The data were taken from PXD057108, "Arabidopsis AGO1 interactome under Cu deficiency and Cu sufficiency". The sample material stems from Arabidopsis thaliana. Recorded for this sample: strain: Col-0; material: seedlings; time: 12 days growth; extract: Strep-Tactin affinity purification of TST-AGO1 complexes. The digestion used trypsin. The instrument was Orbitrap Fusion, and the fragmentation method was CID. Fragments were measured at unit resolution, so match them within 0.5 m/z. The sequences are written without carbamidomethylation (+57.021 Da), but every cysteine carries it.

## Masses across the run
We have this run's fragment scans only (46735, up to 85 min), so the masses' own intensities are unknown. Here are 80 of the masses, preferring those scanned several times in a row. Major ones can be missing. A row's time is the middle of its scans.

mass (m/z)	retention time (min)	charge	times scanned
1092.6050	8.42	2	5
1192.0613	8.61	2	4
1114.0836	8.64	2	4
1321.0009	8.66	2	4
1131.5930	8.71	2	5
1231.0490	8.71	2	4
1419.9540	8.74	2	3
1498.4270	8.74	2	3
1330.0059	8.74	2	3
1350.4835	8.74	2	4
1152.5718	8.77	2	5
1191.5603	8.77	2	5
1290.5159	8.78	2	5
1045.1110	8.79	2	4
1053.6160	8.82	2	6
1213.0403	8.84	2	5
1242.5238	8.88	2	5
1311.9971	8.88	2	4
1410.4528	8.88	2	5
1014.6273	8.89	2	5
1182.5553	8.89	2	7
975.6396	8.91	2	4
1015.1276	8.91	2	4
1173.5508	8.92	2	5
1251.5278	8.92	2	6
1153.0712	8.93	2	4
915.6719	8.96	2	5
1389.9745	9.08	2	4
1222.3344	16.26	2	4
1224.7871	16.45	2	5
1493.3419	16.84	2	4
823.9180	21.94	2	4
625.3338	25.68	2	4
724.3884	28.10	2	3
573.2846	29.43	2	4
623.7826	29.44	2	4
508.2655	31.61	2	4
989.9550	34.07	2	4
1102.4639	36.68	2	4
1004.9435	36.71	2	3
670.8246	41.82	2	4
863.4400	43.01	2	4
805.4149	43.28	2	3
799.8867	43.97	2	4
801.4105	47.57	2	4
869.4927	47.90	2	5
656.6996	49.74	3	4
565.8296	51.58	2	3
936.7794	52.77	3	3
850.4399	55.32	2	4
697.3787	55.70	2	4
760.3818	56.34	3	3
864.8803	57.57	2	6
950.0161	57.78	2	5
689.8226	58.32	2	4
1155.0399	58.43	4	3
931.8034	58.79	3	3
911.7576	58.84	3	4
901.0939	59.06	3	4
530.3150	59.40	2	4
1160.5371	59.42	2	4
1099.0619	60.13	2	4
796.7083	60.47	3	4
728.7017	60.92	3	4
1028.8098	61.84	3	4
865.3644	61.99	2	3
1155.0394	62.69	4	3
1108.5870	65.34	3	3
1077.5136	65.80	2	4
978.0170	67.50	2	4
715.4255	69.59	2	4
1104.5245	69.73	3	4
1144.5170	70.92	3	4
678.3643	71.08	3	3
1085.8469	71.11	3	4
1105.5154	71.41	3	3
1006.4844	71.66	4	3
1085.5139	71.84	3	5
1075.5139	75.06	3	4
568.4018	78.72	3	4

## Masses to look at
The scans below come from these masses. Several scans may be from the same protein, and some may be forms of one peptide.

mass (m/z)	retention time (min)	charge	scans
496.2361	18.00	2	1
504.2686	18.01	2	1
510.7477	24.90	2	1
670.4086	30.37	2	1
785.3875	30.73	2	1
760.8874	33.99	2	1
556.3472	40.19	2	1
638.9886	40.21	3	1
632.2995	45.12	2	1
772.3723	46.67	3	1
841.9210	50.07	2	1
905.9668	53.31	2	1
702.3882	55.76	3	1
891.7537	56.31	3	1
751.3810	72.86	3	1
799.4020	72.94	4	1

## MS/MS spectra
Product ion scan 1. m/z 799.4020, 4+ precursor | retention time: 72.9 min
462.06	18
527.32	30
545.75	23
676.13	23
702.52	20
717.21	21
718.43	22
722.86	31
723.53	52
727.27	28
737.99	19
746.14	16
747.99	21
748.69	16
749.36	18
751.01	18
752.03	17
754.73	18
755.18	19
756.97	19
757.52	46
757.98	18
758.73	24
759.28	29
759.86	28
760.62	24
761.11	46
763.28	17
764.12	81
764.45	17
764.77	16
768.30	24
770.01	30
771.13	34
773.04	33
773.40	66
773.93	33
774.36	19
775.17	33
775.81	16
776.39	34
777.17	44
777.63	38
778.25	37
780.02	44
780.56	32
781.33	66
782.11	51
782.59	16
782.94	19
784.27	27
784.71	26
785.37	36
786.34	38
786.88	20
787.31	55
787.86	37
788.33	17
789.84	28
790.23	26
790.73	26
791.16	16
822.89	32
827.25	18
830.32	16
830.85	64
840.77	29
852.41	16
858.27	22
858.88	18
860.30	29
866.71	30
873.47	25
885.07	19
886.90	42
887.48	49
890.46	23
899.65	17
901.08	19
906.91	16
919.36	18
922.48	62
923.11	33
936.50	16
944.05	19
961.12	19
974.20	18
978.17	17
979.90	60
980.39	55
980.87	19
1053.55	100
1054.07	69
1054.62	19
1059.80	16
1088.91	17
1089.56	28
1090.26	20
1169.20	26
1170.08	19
Labelled peaks: 773.40 y14++, 830.85 y15++, 886.90 y16++, 922.48 y17++, 979.90 y18++, 1169.20 y21++, 780.02 y21+++, 822.89 y22+++, 527.32 b5, 1089.56 b10, 768.30 b14++
Assignment: RVTAVTTECAFDALNAASLLEREVEDASR (0.99)
Protein: Alanine--tRNA ligase (ALATS, P36428)

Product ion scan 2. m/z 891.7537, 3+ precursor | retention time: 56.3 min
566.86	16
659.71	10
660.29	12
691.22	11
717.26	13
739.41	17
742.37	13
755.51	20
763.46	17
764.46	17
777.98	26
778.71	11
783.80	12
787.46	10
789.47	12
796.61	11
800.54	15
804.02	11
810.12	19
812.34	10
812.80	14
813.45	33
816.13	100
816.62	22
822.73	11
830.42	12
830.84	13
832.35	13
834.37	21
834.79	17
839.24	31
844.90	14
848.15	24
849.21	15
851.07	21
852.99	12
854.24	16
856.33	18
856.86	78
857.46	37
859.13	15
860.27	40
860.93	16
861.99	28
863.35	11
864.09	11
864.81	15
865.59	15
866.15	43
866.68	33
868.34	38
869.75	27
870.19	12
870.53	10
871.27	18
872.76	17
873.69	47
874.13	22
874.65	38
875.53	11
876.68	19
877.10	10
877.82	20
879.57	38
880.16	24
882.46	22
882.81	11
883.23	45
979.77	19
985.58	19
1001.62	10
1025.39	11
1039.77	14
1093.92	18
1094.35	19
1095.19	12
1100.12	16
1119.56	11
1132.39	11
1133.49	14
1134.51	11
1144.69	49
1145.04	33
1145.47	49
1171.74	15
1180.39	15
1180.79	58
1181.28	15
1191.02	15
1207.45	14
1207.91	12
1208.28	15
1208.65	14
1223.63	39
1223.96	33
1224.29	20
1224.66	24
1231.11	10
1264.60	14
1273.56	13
Labelled peaks: 742.37 y6, 857.46 y7, 985.58 y8, 1132.39 y9, 861.99 y13++, 1144.69 y18++, 1223.63 y20++, 816.13 y20+++, 868.34 y22+++, 717.26 b8, 844.90 b15++
Assignment: AGVSATDDSFKYIWFQDHESELK (0.99)
Protein: Alanine--tRNA ligase (ALATS, P36428)

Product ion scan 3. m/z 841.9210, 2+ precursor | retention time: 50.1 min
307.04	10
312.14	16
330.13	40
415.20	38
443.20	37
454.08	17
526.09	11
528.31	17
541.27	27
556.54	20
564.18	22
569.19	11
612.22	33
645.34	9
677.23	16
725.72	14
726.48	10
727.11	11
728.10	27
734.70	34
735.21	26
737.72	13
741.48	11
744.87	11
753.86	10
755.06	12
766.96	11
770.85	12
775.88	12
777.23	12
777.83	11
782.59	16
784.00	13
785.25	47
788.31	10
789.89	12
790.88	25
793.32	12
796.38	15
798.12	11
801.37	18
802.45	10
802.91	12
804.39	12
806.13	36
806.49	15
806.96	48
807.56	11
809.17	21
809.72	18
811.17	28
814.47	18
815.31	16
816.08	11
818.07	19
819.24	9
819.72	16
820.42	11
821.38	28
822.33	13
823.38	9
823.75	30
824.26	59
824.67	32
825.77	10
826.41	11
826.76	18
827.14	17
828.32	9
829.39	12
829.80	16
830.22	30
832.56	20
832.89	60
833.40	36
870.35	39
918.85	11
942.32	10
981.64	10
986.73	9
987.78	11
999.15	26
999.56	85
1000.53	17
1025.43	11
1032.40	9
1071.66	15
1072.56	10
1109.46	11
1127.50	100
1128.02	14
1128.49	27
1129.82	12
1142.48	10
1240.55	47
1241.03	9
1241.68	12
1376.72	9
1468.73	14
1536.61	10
Labelled peaks: 307.04 y2, 454.08 y3, 541.27 y4, 612.22 y5, 870.35 y7, 999.56 y8, 1127.50 y9, 564.18 y9++, 1240.55 y10, 1468.73 y12, 734.70 y12++, 785.25 y13++, 330.13 b3, 443.20 b4, 1071.66 b9, 1142.48 b10, 1376.72 b12, 1536.61 b13, 1109.46 y9-H2O, 312.14 b3-H2O, 796.38 b7-NH3, 415.20 a4, 528.31 a5, 832.89 parent-H2O++, 1000.53 y8 isotope, 1072.56 b9 isotope
Assignment: ITDIIKEEEASFCK (0.99)
Protein: Alanine--tRNA ligase (ALATS, P36428)

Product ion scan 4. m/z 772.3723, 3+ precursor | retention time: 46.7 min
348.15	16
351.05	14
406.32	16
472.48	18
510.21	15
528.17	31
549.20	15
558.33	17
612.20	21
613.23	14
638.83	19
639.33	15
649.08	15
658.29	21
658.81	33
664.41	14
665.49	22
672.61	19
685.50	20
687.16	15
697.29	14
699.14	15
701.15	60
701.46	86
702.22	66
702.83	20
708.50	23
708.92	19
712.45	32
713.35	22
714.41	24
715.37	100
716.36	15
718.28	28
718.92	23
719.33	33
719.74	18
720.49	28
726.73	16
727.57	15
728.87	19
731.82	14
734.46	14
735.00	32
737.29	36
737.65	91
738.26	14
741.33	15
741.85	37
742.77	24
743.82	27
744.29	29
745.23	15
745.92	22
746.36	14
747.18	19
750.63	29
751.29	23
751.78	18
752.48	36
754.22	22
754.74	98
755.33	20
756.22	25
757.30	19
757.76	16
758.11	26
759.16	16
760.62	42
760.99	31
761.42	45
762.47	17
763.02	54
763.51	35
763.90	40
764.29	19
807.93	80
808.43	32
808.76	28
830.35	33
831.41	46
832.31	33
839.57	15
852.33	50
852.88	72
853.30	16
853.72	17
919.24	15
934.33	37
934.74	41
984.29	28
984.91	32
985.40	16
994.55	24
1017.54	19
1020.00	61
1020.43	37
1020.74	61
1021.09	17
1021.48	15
Labelled peaks: 701.46 y6, 664.41 y12++, 750.63 y14++, 852.88 y16++, 934.33 y17++, 984.91 y18++, 1020.00 y19++, 348.15 b3, 612.20 b5, 658.81 b12++, 743.82 b14++, 807.93 b15++, 735.00 y20+++ or b14-H2O++
Assignment: IYATYFGGDEKAGLQPDNEAR (0.99)
Protein: Alanine--tRNA ligase (ALATS, P36428)

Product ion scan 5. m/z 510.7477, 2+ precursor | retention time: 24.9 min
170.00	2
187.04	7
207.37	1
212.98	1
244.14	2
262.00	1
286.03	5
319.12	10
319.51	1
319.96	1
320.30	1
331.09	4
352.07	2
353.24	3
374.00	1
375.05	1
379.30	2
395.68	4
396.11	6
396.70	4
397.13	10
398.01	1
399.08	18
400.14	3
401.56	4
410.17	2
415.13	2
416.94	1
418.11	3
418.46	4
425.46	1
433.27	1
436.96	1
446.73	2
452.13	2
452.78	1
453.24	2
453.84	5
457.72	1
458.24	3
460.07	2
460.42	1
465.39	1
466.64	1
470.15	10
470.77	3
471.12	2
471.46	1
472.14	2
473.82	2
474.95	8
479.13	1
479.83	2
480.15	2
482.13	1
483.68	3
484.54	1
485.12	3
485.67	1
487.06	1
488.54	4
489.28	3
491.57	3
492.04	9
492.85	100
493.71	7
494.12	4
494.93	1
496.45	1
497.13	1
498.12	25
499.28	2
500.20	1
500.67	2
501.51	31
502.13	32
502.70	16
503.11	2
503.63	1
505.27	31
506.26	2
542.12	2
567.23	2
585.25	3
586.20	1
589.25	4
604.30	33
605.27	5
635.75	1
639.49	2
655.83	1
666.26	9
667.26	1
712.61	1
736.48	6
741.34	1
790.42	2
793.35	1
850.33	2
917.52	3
Labelled peaks: 319.12 y3, 418.11 y4, 505.27 y5, 604.30 y6, 395.68 y8++, 399.08 b4-H2O, 498.12 b5-H2O, 585.25 b6-H2O, 502.13 parent-H2O++, 499.28 b5-H2O isotope, 506.26 y5 isotope, 586.20 b6-H2O isotope, 605.27 y6 isotope
Assignment: ETGEVSVGDK (0.99)
Protein: Alanine--tRNA ligase (ALATS, P36428)

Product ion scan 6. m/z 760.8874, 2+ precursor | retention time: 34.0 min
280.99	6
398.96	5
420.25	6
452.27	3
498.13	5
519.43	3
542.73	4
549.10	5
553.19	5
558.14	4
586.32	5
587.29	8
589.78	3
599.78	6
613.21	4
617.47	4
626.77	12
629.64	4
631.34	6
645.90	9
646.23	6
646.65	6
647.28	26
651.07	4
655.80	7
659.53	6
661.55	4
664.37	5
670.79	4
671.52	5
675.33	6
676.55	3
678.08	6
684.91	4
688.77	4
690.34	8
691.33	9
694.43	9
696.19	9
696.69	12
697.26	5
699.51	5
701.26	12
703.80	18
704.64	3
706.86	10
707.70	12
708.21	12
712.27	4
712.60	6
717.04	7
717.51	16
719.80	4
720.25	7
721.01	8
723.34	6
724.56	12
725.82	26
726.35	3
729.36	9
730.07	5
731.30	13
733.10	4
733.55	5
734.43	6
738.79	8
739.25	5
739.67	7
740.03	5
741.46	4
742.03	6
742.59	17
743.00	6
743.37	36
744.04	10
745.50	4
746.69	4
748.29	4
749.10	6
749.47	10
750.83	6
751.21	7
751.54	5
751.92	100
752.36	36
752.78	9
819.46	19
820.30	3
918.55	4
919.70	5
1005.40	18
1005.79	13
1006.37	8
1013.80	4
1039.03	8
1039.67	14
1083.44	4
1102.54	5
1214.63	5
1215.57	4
Compared with scan 5, the neutral mass is about 500.28 Da heavier. Moved by the same mass, divided by the ion's charge: scan 5's y3 to 819.46 (y7 here), y4 to 918.55 (y8 here), y5 to 1005.40 (y9 here), y8++ to 645.90 (y12++ here).
Labelled peaks: 420.25 y3, 647.28 y5, 819.46 y7, 918.55 y8, 1005.40 y9, 645.90 y12++, 696.69 y13++, 1214.63 b12, 498.13 b5-H2O, 1083.44 b11-H2O, 731.30 a8, 751.92 parent-H2O++, 820.30 y7 isotope
Assignment: ETGEVSVGDKVICK (0.99)
Protein: Alanine--tRNA ligase (ALATS, P36428)

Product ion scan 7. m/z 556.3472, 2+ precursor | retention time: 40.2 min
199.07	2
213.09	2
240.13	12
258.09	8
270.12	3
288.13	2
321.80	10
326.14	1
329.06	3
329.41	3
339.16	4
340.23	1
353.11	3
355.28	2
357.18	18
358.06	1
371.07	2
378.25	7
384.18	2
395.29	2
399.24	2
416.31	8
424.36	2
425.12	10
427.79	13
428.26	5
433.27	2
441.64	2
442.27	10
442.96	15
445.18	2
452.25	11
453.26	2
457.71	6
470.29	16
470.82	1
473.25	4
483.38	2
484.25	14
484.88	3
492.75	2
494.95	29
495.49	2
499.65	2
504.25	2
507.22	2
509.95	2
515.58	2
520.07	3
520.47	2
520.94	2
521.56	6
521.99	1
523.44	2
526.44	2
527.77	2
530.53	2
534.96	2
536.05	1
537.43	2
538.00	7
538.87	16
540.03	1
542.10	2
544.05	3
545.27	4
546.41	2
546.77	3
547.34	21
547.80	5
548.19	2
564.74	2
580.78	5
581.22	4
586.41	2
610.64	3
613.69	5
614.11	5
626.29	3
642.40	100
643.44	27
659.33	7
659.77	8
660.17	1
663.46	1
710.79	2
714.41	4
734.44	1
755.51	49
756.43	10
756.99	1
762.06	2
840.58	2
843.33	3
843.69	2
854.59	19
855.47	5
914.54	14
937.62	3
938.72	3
Labelled peaks: 416.31 y3, 545.27 y4, 642.40 y5, 321.80 y5++, 755.51 y6, 378.25 y6++, 854.59 y7, 427.79 y7++, 484.25 y8++, 258.09 b3, 357.18 b4, 470.29 b5, 937.62 b9, 399.24 y3-NH3, 240.13 b3-H2O, 339.16 b4-H2O, 452.25 b5-H2O, 442.27 a5, 547.34 parent-H2O++, 358.06 b4 isotope, 453.26 b5-H2O isotope, 546.41 y4 isotope, 643.44 y5 isotope, 756.43 y6 isotope, 855.47 y7 isotope
Assignment: GSIVLPEKLR (0.99)
Protein: Alanine--tRNA ligase (ALATS, P36428)

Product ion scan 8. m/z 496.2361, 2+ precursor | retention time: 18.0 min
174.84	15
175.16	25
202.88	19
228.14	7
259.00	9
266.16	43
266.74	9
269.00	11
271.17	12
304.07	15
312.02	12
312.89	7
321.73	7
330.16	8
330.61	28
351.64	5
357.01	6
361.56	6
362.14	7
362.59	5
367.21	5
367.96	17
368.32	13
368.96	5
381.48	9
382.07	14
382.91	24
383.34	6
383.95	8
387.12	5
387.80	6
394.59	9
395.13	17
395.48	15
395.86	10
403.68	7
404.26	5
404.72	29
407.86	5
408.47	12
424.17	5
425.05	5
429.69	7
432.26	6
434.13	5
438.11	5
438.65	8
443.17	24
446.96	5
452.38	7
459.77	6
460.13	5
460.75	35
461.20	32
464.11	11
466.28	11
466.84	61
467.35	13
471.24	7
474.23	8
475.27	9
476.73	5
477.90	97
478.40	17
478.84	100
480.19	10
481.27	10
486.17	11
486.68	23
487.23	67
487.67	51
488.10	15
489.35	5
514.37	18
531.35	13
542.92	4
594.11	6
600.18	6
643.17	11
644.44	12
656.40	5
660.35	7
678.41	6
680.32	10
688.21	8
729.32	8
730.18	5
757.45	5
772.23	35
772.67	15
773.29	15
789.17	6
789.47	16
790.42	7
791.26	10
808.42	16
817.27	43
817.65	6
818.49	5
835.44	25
Labelled peaks: 531.35 y4, 266.16 y4++, 789.47 y6, 395.48 y6++, 460.75 y7++, 461.20 b4, 688.21 b6, 817.27 b7, 175.16 y1 or a2, 304.07 y2 or a3, 443.17 b4-H2O or y3-NH3, 514.37 b5-H2O or y4-NH3, 487.23 parent-H2O++, 790.42 y6 isotope
Assignment: AMEEARER (0.99)
Protein: Alanine--tRNA ligase (ALATS, P36428)

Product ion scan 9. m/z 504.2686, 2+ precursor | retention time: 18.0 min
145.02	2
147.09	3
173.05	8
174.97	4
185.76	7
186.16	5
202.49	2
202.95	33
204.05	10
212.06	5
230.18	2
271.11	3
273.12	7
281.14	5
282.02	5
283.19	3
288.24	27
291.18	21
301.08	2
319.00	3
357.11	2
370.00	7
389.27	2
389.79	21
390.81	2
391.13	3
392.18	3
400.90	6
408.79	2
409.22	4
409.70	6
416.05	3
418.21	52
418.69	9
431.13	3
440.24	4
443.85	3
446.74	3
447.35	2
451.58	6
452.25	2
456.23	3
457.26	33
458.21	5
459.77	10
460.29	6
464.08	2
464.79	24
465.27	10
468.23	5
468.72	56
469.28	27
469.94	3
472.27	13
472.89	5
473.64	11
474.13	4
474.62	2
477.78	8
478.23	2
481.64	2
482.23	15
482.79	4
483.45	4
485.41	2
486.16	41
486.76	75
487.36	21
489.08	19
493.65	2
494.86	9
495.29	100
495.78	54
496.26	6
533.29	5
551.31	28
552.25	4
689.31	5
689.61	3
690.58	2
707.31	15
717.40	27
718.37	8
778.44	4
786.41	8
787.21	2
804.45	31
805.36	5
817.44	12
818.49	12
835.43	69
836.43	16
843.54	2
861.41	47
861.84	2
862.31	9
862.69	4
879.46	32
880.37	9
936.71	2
Labelled peaks: 147.09 y1, 291.18 y3, 551.31 y5, 707.31 y6, 778.44 y7, 389.79 y7++, 835.43 y8, 418.21 y8++, 468.72 y9++, 173.05 b2, 230.18 b3, 301.08 b4, 457.26 b5, 717.40 b7, 804.45 b8, 861.41 b9, 186.16 y2-H2O, 533.29 y5-H2O, 817.44 y8-H2O, 459.77 y9-H2O++, 212.06 b3-H2O, 440.24 b5-NH3, 786.41 b8-H2O, 145.02 a2, 495.29 parent-H2O++, 458.21 b5 isotope, 552.25 y5 isotope, 718.37 b7 isotope, 805.36 b8 isotope, 836.43 y8 isotope
Assignment: ATGARPYSGK (0.99)
Protein: Alanine--tRNA ligase (ALATS, P36428)

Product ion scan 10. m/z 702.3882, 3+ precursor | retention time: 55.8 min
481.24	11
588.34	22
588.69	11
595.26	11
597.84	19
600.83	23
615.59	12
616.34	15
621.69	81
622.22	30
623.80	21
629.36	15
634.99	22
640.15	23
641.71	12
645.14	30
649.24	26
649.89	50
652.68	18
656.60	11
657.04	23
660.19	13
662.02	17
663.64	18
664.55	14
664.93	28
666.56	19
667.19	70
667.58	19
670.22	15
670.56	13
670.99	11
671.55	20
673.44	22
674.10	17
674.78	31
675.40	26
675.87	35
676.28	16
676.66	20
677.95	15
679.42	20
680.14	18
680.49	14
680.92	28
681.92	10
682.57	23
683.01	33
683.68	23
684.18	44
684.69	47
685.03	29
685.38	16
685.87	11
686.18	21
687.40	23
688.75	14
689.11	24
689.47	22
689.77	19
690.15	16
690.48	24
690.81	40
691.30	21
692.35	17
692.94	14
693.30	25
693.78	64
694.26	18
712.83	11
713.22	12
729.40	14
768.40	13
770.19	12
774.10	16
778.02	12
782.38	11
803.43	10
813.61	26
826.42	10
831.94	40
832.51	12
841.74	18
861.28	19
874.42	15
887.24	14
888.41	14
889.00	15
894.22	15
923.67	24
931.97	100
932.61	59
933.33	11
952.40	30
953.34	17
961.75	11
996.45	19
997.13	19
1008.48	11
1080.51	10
Labelled peaks: 595.26 y5, 952.40 y8, 1080.51 y9, 782.38 y13++, 831.94 y14++, 931.97 y16++, 621.69 y16+++, 634.99 b11++, 813.61 b14++, 953.34 y8 isotope
Assignment: IESIVNKQIKDELDVFSK (0.99)
Protein: Alanine--tRNA ligase (ALATS, P36428)

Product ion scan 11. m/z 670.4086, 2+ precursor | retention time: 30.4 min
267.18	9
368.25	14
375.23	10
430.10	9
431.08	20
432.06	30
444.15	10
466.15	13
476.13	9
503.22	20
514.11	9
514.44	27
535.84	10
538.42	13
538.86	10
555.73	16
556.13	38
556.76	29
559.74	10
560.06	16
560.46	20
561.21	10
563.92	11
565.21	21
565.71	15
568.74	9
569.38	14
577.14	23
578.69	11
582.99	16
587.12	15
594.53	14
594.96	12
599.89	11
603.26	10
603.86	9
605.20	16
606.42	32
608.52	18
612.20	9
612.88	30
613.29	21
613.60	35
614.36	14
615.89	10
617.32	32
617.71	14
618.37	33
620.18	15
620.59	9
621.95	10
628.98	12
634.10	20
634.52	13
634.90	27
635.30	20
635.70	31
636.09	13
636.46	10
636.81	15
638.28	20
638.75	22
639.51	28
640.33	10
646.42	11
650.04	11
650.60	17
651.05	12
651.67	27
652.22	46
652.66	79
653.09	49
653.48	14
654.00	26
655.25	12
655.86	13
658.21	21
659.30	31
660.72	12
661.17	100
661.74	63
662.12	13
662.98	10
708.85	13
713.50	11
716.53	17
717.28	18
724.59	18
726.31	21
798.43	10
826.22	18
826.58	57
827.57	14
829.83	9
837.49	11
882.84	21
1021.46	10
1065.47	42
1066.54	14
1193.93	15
Labelled peaks: none
Assignment: unknown

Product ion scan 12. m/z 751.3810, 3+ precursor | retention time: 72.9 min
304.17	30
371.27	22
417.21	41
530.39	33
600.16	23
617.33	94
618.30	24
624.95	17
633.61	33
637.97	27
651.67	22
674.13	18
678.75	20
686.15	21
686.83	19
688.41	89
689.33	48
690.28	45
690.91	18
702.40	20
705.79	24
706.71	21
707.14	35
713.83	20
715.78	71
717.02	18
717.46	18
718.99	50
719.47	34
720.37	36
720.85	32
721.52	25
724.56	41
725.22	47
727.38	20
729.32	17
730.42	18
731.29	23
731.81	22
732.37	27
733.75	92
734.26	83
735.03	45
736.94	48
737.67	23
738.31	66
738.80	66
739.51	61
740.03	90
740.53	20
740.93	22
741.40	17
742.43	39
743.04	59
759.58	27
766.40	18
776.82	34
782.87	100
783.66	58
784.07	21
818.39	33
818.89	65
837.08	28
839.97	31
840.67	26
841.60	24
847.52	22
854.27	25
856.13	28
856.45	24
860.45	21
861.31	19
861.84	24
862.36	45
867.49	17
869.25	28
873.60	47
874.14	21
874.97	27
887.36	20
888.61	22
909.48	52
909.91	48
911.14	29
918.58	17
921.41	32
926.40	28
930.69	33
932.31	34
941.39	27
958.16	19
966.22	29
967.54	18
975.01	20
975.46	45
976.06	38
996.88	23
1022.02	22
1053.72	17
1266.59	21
Labelled peaks: 304.17 y2, 417.21 y3, 530.39 y4, 617.33 y5, 688.41 y6, 759.58 y7, 873.60 y8, 840.67 y15++, 941.39 y17++, 371.27 b4, 702.40 b7, 1266.59 b12, 633.61 b12++, 782.87 b15++, 818.89 b16++, 861.84 b17++, 918.58 b18++, 975.46 b19++, 856.45 y8-NH3, 624.95 b12-H2O++, 618.30 y5 isotope, 689.33 y6 isotope
Assignment: VTAVTTECAFDALNAASLLER (0.99)
Protein: Alanine--tRNA ligase (ALATS, P36428)

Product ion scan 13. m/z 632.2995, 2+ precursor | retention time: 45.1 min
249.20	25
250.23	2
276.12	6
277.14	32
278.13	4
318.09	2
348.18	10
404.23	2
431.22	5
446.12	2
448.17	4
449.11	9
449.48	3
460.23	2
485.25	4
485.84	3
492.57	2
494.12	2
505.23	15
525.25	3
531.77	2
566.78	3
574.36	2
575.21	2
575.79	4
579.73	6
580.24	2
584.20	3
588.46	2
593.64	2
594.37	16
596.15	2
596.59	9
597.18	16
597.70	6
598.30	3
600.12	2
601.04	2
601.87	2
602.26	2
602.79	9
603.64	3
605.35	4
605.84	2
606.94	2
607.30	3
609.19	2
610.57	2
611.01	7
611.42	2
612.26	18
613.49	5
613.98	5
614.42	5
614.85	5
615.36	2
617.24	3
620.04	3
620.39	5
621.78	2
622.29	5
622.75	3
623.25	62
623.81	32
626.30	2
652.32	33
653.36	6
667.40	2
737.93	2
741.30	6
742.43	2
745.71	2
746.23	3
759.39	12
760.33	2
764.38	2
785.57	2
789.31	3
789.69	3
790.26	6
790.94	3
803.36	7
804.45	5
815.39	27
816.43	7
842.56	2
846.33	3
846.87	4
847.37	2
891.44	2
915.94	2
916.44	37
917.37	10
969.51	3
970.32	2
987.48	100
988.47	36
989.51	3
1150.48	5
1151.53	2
Labelled peaks: 276.12 y2, 448.17 y4, 505.23 y5, 652.32 y6, 815.39 y7, 916.44 y8, 987.48 y9, 1150.48 y10, 575.79 y10++, 277.14 b2, 348.18 b3, 449.11 b4, 612.26 b5, 759.39 b6, 816.43 b7, 969.51 y9-H2O, 594.37 b5-H2O, 741.30 b6-H2O, 249.20 a2, 623.25 parent-H2O++, 653.36 y6 isotope, 742.43 b6-H2O isotope, 760.33 b6 isotope, 917.37 y8 isotope, 970.32 y9-H2O isotope, 1151.53 y10 isotope
Assignment: IYATYFGGDEK (0.99)
Protein: Alanine--tRNA ligase (ALATS, P36428)

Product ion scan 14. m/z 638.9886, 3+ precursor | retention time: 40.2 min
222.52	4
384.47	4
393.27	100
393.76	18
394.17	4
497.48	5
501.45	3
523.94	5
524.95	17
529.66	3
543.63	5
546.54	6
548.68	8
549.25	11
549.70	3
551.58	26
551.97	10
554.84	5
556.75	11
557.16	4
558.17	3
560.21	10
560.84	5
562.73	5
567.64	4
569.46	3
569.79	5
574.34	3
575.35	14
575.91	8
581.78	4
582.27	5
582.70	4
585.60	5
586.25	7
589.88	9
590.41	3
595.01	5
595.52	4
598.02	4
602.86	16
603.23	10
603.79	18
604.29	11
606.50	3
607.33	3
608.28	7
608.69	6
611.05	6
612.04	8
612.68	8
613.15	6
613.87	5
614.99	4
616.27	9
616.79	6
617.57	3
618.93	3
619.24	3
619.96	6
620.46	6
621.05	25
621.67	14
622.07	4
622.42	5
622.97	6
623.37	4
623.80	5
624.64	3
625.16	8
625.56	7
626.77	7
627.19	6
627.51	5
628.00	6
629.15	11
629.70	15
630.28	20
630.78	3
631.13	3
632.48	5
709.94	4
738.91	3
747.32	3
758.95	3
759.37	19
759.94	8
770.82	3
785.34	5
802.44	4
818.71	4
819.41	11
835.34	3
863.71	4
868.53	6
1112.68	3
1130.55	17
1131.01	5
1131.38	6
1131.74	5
Labelled peaks: 785.34 y6, 393.27 y6++, 549.25 y9++, 551.97 y14+++, 819.41 b7, 1130.55 b10, 603.79 y10-H2O++, 616.27 b5-H2O, 556.75 b10-H2O++
Assignment: FDFSHGKPVDPEDLRR (0.90)
Protein: Alanine--tRNA ligase (ALATS, P36428)

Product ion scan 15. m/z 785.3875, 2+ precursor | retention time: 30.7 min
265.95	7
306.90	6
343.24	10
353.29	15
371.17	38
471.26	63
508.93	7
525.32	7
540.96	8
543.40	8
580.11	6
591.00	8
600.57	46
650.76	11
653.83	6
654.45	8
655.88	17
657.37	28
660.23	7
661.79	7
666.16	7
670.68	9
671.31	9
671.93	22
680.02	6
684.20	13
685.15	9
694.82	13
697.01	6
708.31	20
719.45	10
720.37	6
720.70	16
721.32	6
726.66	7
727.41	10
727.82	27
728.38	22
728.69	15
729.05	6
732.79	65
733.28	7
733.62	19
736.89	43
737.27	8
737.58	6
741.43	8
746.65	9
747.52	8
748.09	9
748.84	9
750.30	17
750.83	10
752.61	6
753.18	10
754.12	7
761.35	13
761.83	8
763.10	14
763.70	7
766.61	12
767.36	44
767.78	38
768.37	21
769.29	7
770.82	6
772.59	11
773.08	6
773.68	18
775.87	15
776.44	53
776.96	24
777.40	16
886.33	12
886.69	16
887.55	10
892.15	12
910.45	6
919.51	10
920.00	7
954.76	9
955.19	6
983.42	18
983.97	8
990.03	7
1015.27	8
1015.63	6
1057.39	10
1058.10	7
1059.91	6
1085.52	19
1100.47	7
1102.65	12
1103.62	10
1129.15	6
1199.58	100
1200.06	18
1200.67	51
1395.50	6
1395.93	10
Labelled peaks: 471.26 y4, 657.37 y5, 1015.63 y8, 1102.65 y9, 1199.58 y10, 600.57 y10++, 708.31 y12++, 736.89 y13++, 371.17 b4, 684.20 b7, 1085.52 y9-NH3, 343.24 a4, 767.36 b8-H2O or y6-H2O, 776.44 parent-H2O++, 1103.62 y9 isotope
Assignment: PGSEPSETQWPAKR (0.99)
Protein: Alanine--tRNA ligase (ALATS, P36428)

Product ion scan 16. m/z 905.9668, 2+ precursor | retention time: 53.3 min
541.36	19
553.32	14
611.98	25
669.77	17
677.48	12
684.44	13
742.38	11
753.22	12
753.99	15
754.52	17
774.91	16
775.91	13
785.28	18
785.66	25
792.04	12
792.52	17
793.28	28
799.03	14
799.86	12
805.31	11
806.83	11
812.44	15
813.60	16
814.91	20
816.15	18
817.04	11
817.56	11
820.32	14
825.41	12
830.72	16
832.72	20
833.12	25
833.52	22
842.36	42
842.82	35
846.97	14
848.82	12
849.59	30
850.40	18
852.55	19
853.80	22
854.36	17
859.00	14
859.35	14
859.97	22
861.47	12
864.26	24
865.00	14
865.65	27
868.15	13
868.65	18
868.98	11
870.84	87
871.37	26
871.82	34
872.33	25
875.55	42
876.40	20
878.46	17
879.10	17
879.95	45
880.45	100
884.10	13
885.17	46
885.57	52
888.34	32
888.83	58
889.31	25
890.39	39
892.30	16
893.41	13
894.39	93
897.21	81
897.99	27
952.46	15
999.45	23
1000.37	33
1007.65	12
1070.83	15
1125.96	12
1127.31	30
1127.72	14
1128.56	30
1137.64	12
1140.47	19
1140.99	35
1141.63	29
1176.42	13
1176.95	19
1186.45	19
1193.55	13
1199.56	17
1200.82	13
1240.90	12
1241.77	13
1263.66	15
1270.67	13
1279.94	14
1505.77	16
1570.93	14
Compared with scan 3, the neutral mass is about 128.09 Da heavier. Recurring here: that scan's y4, y8 and y9. Moved by the same mass: that scan's b9 to 1199.56 (b10 here), b10 to 1270.67 (b11 here).
Labelled peaks: 541.36 y4, 999.45 y8, 1127.31 y9, 677.48 y11++, 842.36 y14++, 684.44 b6, 812.44 b7, 1199.56 b10, 1270.67 b11, 553.32 b5-H2O, 897.21 parent-H2O++
Assignment: KITDIIKEEEASFCK (0.99)
Protein: Alanine--tRNA ligase (ALATS, P36428)

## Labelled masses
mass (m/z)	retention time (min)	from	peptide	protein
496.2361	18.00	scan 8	AMEEARER	ALATS
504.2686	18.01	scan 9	ATGARPYSGK	ALATS
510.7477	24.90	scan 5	ETGEVSVGDK	ALATS
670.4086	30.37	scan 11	unassigned	-
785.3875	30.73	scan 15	PGSEPSETQWPAKR	ALATS
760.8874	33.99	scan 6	ETGEVSVGDKVICK	ALATS
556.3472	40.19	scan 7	GSIVLPEKLR	ALATS
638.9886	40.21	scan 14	FDFSHGKPVDPEDLRR	ALATS
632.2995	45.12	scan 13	IYATYFGGDEK	ALATS
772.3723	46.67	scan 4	IYATYFGGDEKAGLQPDNEAR	ALATS
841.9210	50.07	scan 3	ITDIIKEEEASFCK	ALATS
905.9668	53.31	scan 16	KITDIIKEEEASFCK	ALATS
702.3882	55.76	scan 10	IESIVNKQIKDELDVFSK	ALATS
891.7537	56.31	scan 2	AGVSATDDSFKYIWFQDHESELK	ALATS
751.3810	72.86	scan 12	VTAVTTECAFDALNAASLLER	ALATS
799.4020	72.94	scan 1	RVTAVTTECAFDALNAASLLEREVEDASR	ALATS

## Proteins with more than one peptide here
- Scans 1, 2, 3, 4, 5, 6, 7, 8, 9, 10, 12, 13, 14, 15 and 16: 15 peptides of Alanine--tRNA ligase (ALATS, P36428). These scans cover residues 50-63, 187-207, 326-335, 423-437, 496-503, 529-551, 620-633, 668-711 and 793-821 of its 1003 residues.